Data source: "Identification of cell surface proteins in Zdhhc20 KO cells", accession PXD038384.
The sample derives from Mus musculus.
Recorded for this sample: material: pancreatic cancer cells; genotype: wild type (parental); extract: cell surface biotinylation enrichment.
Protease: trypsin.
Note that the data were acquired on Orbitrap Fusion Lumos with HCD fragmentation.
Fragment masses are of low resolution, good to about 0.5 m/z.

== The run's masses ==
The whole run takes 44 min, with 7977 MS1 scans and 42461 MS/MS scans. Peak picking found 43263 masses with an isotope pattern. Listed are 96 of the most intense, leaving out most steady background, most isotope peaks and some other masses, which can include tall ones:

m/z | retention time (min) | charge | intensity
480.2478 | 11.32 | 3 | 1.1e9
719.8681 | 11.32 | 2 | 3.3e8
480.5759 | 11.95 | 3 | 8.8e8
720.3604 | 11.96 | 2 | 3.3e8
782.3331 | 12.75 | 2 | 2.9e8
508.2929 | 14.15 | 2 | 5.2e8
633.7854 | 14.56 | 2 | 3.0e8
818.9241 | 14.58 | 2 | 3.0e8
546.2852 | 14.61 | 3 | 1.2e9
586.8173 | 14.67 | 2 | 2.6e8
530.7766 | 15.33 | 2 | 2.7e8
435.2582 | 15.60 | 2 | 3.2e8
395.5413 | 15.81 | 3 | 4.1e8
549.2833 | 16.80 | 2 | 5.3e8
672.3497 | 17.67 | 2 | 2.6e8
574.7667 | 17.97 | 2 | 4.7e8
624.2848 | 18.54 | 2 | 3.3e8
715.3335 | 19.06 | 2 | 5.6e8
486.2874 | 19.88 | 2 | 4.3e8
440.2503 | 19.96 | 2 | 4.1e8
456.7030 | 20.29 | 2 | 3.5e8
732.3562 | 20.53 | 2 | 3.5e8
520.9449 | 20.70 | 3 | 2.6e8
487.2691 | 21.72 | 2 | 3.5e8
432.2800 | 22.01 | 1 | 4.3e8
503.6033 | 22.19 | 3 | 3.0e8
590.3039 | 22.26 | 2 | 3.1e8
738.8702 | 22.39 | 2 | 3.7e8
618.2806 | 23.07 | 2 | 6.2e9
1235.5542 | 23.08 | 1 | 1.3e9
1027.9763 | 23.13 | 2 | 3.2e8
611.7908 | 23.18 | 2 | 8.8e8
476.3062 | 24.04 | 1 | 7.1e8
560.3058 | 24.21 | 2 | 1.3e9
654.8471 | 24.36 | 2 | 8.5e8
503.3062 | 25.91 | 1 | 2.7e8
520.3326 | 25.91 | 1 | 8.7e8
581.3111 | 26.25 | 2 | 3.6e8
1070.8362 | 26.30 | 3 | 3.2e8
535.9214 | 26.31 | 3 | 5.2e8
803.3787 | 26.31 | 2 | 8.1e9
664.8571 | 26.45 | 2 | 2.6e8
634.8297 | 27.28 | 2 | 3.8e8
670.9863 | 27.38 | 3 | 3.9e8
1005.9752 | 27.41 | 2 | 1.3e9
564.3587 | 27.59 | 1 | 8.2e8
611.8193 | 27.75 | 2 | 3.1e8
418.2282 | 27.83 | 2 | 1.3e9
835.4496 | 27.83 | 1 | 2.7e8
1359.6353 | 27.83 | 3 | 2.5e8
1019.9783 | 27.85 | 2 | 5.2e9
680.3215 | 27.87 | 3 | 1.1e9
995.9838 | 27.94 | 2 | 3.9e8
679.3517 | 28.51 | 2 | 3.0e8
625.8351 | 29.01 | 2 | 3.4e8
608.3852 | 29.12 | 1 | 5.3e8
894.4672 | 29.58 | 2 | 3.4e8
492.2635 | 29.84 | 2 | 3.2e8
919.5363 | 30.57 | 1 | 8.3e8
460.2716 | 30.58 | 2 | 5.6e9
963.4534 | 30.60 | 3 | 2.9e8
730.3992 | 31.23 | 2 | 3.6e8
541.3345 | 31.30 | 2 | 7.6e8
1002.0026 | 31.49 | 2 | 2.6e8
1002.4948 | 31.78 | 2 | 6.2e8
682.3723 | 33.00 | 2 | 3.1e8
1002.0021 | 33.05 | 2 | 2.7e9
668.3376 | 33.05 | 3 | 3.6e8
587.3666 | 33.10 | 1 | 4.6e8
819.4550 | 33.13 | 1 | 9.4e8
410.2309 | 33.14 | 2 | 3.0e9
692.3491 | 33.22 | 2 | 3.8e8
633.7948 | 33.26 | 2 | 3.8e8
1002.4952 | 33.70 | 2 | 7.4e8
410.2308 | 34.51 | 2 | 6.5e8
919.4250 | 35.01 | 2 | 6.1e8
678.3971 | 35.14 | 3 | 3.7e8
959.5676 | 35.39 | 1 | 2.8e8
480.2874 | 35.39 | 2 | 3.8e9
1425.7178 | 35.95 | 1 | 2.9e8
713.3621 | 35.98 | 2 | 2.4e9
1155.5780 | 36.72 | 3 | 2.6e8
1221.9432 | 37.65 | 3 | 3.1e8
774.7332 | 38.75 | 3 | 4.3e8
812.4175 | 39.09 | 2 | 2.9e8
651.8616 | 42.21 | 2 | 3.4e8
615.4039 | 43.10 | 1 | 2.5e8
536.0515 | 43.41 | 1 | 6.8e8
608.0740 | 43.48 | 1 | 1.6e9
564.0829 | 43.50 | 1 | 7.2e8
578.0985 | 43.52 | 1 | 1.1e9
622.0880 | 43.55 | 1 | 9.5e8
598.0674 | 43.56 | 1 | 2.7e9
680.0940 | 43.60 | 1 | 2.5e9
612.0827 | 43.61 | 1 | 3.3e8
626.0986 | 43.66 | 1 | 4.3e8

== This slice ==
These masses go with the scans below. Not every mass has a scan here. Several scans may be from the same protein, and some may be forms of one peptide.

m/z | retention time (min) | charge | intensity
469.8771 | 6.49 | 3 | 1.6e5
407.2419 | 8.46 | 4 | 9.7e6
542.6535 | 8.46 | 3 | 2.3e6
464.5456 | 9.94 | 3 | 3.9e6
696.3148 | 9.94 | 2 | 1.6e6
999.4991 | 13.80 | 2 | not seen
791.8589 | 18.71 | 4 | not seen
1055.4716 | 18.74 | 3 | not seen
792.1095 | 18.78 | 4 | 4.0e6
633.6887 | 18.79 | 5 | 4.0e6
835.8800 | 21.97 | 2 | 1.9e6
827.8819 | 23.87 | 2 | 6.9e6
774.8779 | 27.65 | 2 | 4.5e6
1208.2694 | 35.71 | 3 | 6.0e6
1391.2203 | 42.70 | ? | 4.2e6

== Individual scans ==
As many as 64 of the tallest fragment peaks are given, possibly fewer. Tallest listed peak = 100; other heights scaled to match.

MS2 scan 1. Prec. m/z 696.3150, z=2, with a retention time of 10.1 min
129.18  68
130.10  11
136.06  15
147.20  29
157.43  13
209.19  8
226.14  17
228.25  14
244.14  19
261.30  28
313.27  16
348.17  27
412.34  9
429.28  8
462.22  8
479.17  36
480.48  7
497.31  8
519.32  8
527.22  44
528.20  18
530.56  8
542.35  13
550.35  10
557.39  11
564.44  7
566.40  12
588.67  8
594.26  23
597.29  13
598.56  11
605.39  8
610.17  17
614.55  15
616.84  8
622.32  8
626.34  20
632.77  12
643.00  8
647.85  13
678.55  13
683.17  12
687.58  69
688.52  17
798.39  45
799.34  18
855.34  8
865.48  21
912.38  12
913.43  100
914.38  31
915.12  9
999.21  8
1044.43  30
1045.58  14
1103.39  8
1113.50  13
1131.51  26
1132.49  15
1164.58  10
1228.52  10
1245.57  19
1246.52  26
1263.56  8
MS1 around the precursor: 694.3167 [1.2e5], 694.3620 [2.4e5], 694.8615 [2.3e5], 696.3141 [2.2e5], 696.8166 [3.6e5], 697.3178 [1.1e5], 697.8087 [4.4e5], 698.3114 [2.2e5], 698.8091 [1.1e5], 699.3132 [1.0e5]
Best match: RAPSDVGDDMSNK, 0.99
From: Syndecan-4 (Sdc4, O35988)
Ions assigned:
147.20,y(1)
261.30,y(2)
348.17,y(3)
479.17,y(4)
594.26,y(5)
865.48,y(8)
1164.58,y(11)
228.25,b(2)
412.34,b(4)
527.22,b(5)
626.34,b(6)
798.39,b(8)
913.43,b(9)
1044.43,b(10)
1131.51,b(11)
566.40,b(11) 2+
1245.57,b(12)
244.14,y(2)-NH3
462.22,y(4)-NH3
1113.50,b(11)-H2O
1228.52,b(12)-NH3
129.18,a(1)
1103.39,a(11)
687.58,parent-H2O 2+
528.20,b(5) isotope
799.34,b(8) isotope
914.38,b(9) isotope
1045.58,b(10) isotope
1132.49,b(11) isotope

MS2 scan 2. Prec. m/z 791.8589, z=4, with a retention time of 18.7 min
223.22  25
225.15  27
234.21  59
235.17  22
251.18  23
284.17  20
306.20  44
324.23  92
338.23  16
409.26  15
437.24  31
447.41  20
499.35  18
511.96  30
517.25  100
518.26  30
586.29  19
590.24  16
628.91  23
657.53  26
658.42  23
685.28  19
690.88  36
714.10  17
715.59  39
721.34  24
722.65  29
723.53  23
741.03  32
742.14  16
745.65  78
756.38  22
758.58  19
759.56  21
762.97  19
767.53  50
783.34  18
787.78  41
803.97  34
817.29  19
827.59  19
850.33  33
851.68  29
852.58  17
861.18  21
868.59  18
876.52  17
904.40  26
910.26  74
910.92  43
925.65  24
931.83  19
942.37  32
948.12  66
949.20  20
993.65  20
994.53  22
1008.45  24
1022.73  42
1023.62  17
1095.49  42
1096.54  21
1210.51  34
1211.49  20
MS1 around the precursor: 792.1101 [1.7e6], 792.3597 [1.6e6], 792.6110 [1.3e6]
Best match: VSHITFAHEVGHNFGSPHDSGTECTPGESK, 0.99
From: Disintegrin and metalloproteinase domain-containing protein 10 (Adam10, O35598)
Ions assigned:
234.21,y(2)
517.25,y(5)
721.34,y(7)
850.33,y(8)
1008.45,y(10)
1095.49,y(11)
1210.51,y(12)
868.59,y(17) 2+
925.65,y(18) 2+
803.97,y(23) 3+
827.59,y(24) 3+
910.26,y(26) 3+
948.12,y(27) 3+
324.23,b(3)
437.24,b(4)
756.38,b(7)
447.41,b(8) 2+
511.96,b(9) 2+
715.59,b(13) 2+
817.29,b(15) 2+
861.18,b(16) 2+
690.88,b(19) 3+
306.20,b(3)-H2O
409.26,a(4)
993.65,y(28) 3+ or y(19) 2+
1022.73,y(20) 2+ or y(29) 3+
518.26,y(5) isotope
1096.54,y(11) isotope
1211.49,y(12) isotope

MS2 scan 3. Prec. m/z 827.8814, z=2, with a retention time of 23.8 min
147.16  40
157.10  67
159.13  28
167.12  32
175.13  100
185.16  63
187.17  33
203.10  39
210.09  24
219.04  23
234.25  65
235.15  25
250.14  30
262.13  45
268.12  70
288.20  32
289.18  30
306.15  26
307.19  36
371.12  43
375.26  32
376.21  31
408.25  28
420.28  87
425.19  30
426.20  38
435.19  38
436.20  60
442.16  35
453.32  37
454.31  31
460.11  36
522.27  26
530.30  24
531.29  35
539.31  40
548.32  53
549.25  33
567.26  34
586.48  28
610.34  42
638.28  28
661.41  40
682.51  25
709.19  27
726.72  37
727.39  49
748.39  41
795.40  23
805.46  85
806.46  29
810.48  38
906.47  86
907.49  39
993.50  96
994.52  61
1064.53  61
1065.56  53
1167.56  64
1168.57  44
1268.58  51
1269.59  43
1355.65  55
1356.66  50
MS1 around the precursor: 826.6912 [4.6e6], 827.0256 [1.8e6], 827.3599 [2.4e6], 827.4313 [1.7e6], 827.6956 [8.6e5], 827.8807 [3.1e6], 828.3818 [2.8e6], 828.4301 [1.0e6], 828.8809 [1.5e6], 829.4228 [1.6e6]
Best match: MAPSTCASTGSLQWSK, 0.99
From: Disintegrin and metalloproteinase domain-containing protein 10 (Adam10, O35598)
Ions assigned:
147.16,y(1)
234.25,y(2)
420.28,y(3)
548.32,y(4)
661.41,y(5)
748.39,y(6)
805.46,y(7)
906.47,y(8)
993.50,y(9)
1064.53,y(10)
1167.56,y(11)
1268.58,y(12)
1355.65,y(13)
203.10,b(2)
530.30,y(4)-H2O
175.13,a(2)
159.13,immonium W
806.46,y(7) isotope
907.49,y(8) isotope
994.52,y(9) isotope
1168.57,y(11) isotope
1269.59,y(12) isotope
1356.66,y(13) isotope

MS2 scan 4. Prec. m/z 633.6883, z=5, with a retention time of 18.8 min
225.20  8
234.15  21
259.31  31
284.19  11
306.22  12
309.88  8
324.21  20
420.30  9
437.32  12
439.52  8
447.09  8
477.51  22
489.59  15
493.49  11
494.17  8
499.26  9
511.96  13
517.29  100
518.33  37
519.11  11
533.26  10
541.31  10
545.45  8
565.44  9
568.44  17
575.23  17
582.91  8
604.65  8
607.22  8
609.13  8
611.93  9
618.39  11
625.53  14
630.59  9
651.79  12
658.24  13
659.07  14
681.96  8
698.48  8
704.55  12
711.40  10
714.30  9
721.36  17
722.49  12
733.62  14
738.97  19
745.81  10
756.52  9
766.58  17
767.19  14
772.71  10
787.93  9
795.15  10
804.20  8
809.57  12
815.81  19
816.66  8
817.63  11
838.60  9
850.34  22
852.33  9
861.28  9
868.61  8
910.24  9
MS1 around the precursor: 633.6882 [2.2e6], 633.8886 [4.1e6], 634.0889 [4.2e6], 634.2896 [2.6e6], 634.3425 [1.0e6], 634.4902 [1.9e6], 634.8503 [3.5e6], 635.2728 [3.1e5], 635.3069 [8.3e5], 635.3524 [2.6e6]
Same neutral mass as scan 2, in a different charge state and at about the same time. Recurring here: scan 2's b(7), b(9) 2+, b(15) 2+, y(2), y(5), y(7), y(8) and y(17) 2+.
Best match: VSHITFAHEVGHNFGSPHDSGTECTPGESK, 0.99
From: Disintegrin and metalloproteinase domain-containing protein 10 (Adam10, O35598)
Ions assigned:
234.15,y(2)
420.30,y(4)
517.29,y(5)
259.31,y(5) 2+
618.39,y(6)
309.88,y(6) 2+
721.36,y(7)
850.34,y(8)
766.58,y(15) 2+
795.15,y(16) 2+
868.61,y(17) 2+
681.96,y(20) 3+
324.21,b(3)
437.32,b(4)
756.52,b(7)
511.96,b(9) 2+
817.63,b(15) 2+
545.45,b(15) 3+
499.26,y(5)-H2O
306.22,b(3)-H2O
518.33,y(5) isotope

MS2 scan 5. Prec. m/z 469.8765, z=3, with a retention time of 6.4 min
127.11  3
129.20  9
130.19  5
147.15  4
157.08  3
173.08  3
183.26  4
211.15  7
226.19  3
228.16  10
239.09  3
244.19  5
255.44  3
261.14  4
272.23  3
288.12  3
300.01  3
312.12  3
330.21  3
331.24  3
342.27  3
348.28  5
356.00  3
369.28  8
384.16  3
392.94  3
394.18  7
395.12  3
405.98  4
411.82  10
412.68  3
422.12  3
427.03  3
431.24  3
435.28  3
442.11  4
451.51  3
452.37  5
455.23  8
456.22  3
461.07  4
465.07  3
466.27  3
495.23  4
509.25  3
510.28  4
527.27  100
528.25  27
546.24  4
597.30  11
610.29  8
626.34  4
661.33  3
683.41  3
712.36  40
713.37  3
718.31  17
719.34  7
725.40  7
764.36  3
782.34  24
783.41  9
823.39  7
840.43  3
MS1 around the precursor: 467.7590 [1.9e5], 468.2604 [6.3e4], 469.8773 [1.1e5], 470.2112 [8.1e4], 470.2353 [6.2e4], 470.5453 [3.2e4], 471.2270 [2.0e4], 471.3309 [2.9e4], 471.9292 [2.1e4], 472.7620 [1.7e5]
Relative to scan 1, the neutral mass is about 15.99 Da heavier. Recurring here: that scan's b(2), b(5), y(1), y(2) and y(3). Moved by the same mass: scan 1's y(4) to 495.23, y(5) to 610.29.
Best match: RAPSDVGDDM[Oxidation]SNK, 0.99
From: Syndecan-4 (Sdc4, O35988)
Ions assigned:
147.15,y(1)
261.14,y(2)
348.28,y(3)
495.23,y(4)
610.29,y(5)
725.40,y(6)
782.34,y(7)
228.16,b(2)
527.27,b(5)
683.41,b(7)
244.19,y(2)-NH3
330.21,y(3)-H2O
211.15,b(2)-NH3
509.25,b(5)-H2O
510.28,b(5)-NH3
129.20,a(1) or y(1)-H2O
528.25,b(5) isotope
783.41,y(7) isotope

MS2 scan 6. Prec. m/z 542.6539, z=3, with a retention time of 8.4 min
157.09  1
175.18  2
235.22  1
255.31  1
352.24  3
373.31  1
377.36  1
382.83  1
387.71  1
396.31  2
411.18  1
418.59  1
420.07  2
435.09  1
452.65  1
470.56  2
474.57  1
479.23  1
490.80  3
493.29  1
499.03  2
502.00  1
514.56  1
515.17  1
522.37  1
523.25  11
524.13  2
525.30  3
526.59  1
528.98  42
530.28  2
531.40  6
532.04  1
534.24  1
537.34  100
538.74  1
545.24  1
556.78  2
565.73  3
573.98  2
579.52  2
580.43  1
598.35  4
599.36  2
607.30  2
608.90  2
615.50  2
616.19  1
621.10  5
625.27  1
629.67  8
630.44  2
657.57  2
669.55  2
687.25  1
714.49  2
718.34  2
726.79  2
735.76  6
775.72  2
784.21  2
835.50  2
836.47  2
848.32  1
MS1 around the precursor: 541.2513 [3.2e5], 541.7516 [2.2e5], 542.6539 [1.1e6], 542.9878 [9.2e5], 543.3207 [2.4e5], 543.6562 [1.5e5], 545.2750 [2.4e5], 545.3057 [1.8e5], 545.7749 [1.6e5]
Best match: RRRPPQPIQQPPR, 0.99
From: Disintegrin and metalloproteinase domain-containing protein 10 (Adam10, O35598)
Ions assigned:
175.18,y(1)
835.50,y(7)
579.52,y(10) 2+
657.57,y(11) 2+
735.76,y(12) 2+
490.80,y(12) 3+
629.67,b(10) 2+
352.24,y(3)-NH3
607.30,y(5)-H2O
836.47,y(7) isotope

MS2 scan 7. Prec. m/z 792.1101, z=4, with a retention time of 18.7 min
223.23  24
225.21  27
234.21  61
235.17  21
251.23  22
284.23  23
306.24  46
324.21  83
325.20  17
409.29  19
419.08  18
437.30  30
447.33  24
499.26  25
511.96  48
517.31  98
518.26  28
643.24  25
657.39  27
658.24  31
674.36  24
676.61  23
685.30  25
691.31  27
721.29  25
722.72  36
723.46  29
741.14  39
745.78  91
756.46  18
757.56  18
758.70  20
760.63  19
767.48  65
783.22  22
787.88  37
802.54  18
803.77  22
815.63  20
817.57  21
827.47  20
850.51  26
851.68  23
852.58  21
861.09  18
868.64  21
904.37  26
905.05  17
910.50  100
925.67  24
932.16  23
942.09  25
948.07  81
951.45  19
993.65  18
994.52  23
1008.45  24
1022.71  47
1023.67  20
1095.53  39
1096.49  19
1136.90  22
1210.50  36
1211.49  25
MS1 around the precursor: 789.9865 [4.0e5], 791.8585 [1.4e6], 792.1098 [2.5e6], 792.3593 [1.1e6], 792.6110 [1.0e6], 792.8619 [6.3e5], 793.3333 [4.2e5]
Best match: unidentified

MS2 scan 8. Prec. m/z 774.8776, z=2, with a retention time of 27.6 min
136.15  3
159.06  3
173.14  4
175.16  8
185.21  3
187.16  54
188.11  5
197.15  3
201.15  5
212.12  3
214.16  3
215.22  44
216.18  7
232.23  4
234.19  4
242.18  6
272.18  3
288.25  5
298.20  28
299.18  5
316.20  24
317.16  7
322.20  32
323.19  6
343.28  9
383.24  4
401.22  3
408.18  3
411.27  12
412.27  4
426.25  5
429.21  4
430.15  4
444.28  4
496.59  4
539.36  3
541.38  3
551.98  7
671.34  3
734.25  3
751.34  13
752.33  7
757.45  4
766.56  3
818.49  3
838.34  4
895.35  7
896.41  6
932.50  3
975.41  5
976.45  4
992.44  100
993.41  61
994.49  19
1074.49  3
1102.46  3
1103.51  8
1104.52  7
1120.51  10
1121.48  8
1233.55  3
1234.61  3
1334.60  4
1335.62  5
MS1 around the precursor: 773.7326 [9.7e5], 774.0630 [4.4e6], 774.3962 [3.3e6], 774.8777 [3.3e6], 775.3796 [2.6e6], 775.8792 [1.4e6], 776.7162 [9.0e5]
Best match: TITLQPGSPCNDFR, 0.99
From: Disintegrin and metalloproteinase domain-containing protein 10 (Adam10, O35598)
Ions assigned:
175.16,y(1)
322.20,y(2)
751.34,y(6)
838.34,y(7)
895.35,y(8)
992.44,y(9)
1120.51,y(10)
1233.55,y(11)
1334.60,y(12)
215.22,b(2)
316.20,b(3)
429.21,b(4)
734.25,y(6)-NH3
975.41,y(9)-NH3
1102.46,y(10)-H2O
1103.51,y(10)-NH3
197.15,b(2)-H2O
298.20,b(3)-H2O
411.27,b(4)-H2O
539.36,b(5)-H2O
187.16,a(2)
288.25,a(3)
401.22,a(4)
752.33,y(6) isotope
993.41,y(9) isotope
1104.52,y(10)-NH3 isotope
1121.48,y(10) isotope

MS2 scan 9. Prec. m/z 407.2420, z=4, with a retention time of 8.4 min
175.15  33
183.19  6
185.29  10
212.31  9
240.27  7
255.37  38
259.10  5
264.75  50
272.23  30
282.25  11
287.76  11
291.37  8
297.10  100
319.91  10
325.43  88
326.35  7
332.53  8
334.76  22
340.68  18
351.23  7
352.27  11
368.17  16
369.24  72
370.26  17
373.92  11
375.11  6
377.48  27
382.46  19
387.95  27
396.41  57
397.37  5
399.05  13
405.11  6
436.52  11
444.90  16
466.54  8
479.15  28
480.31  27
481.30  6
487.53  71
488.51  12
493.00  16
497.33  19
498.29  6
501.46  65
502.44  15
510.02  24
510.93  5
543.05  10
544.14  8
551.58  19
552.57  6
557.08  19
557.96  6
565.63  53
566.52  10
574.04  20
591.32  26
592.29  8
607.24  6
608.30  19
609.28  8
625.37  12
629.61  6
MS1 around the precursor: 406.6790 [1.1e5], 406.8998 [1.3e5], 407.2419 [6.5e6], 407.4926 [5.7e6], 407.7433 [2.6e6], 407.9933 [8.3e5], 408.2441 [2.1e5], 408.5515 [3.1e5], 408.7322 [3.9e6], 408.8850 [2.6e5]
Best match: RRRPPQPIQQPPR, 0.99
From: Disintegrin and metalloproteinase domain-containing protein 10 (Adam10, O35598)
Ions assigned:
175.15,y(1)
272.23,y(2)
369.24,y(3)
497.33,y(4)
625.37,y(5)
332.53,b(5) 2+
396.41,b(6) 2+
264.75,b(6) 3+
444.90,b(7) 2+
297.10,b(7) 3+
501.46,b(8) 2+
565.63,b(9) 2+
629.61,b(10) 2+
351.23,y(3)-H2O
352.27,y(3)-NH3
370.26,y(3) isotope
498.29,y(4) isotope

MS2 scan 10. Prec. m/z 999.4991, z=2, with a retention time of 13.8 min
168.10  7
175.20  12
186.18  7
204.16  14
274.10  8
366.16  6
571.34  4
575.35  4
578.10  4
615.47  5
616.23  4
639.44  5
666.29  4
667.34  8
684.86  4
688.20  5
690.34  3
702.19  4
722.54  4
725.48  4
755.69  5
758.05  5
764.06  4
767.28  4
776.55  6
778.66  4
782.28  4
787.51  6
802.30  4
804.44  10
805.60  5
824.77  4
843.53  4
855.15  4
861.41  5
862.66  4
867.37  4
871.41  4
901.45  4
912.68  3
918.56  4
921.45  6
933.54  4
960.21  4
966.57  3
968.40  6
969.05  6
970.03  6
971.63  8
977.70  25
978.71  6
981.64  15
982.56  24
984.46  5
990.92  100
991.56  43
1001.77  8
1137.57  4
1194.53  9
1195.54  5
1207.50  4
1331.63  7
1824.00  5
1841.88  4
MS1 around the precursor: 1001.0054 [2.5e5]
Best match: RVLGQLHGGPSSCSATGTNR, 0.99
From: Protease 1 (P15636, Achromobacter lyticus), a common contaminant
Ions assigned:
175.20,y(1)
1137.57,y(12)
1194.53,y(13)
1331.63,y(14)
666.29,y(14) 2+
1841.88,y(19)
921.45,y(19) 2+
667.34,b(6)
804.44,b(7)
861.41,b(8)
918.56,b(9)
787.51,b(7)-NH3
843.53,b(8)-H2O
901.45,b(9)-NH3
639.44,a(6)
776.55,a(7)
990.92,parent-H2O 2+
805.60,b(7) isotope
1195.54,y(13) isotope

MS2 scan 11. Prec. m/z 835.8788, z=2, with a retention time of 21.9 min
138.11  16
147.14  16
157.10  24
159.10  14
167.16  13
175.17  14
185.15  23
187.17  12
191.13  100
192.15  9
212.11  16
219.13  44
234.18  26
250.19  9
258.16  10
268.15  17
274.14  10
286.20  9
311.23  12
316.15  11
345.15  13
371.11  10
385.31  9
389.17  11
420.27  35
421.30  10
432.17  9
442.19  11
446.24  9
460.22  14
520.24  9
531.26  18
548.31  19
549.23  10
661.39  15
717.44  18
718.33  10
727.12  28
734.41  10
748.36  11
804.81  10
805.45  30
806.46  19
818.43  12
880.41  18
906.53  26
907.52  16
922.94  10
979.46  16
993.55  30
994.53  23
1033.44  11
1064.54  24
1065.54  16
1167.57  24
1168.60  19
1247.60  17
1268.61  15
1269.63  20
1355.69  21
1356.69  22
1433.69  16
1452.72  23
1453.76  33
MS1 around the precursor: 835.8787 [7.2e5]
Relative to scan 3, this peptide measures about 15.99 Da heavier. The peaks in common include that scan's y(6), y(7), y(8), y(9), y(10), y(11), y(12) and y(13). Shifted by that mass: scan 3's b(2) to 219.13.
Best match: M[Oxidation]APSTCASTGSLQWSK, 0.99
From: Disintegrin and metalloproteinase domain-containing protein 10 (Adam10, O35598)
Ions assigned:
147.14,y(1)
234.18,y(2)
420.27,y(3)
548.31,y(4)
661.39,y(5)
748.36,y(6)
805.45,y(7)
906.53,y(8)
993.55,y(9)
1064.54,y(10)
1167.57,y(11)
1268.61,y(12)
1355.69,y(13)
1452.72,y(14)
727.12,y(14) 2+
219.13,b(2)
316.15,b(3)
531.26,y(4)-NH3
191.13,a(2)
159.10,immonium W
421.30,y(3) isotope
806.46,y(7) isotope
907.52,y(8) isotope
994.53,y(9) isotope
1065.54,y(10) isotope
1168.60,y(11) isotope
1356.69,y(13) isotope

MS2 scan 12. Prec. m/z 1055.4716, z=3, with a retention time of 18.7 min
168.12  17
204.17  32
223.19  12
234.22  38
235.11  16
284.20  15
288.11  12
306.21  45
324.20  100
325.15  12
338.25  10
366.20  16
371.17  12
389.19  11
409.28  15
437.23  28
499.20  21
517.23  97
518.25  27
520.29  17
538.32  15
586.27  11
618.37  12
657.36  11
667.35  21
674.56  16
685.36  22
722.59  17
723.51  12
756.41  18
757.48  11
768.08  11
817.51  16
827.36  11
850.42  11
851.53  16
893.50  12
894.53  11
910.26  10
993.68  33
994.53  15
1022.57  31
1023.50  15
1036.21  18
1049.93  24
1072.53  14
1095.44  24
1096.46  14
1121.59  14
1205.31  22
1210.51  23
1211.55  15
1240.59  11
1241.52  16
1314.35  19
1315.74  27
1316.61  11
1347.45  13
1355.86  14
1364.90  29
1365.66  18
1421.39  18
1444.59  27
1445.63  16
The same neutral mass as scan 4, in a different charge state and at about the same time. The peaks in common include that scan's b(3), b(4), b(7), b(15) 2+, y(2), y(5), y(6) and y(8).
Best match: VSHITFAHEVGHNFGSPHDSGTECTPGESK, 0.99
From: Disintegrin and metalloproteinase domain-containing protein 10 (Adam10, O35598)
Ions assigned:
234.22,y(2)
517.23,y(5)
618.37,y(6)
850.42,y(8)
1095.44,y(11)
1210.51,y(12)
1347.45,y(13)
1444.59,y(14)
1205.31,y(23) 2+
1240.59,y(24) 2+
1314.35,y(25) 2+
1421.39,y(27) 2+
324.20,b(3)
437.23,b(4)
538.32,b(5)
685.36,b(6)
756.41,b(7)
893.50,b(8)
1121.59,b(10)
817.51,b(15) 2+
306.21,b(3)-H2O
520.29,b(5)-H2O
667.35,b(6)-H2O
409.28,a(4)
993.68,y(28) 3+ or y(19) 2+
1022.57,y(20) 2+ or b(9)
1315.74,b(12) or b(25)-H2O 2+
518.25,y(5) isotope
757.48,b(7) isotope
1096.46,y(11) isotope
1211.55,y(12) isotope
1445.63,y(14) isotope

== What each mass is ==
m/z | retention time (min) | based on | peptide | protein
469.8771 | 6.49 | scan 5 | RAPSDVGDDM[Oxidation]SNK | Sdc4
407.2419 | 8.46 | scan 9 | RRRPPQPIQQPPR | Adam10
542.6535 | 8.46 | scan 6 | RRRPPQPIQQPPR | Adam10
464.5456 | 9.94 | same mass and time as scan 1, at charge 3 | RAPSDVGDDMSNK | Sdc4
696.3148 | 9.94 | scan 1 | RAPSDVGDDMSNK | Sdc4
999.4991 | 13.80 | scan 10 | RVLGQLHGGPSSCSATGTNR | Protease 1 (P15636) of Achromobacter lyticus, a contaminant
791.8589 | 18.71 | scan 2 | VSHITFAHEVGHNFGSPHDSGTECTPGESK | Adam10
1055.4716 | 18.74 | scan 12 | VSHITFAHEVGHNFGSPHDSGTECTPGESK | Adam10
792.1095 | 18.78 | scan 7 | not assigned | -
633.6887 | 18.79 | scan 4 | VSHITFAHEVGHNFGSPHDSGTECTPGESK | Adam10
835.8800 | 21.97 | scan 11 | M[Oxidation]APSTCASTGSLQWSK | Adam10
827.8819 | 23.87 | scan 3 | MAPSTCASTGSLQWSK | Adam10
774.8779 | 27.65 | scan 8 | TITLQPGSPCNDFR | Adam10
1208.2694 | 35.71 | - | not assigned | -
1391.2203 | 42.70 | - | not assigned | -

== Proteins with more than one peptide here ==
- Scans 2, 3, 4, 6, 8, 9, 11 and 12: 4 peptides of Disintegrin and metalloproteinase domain-containing protein 10 (Adam10, O35598). These scans cover residues 377-406, 603-618, 624-637 and 723-735 of its 749 residues.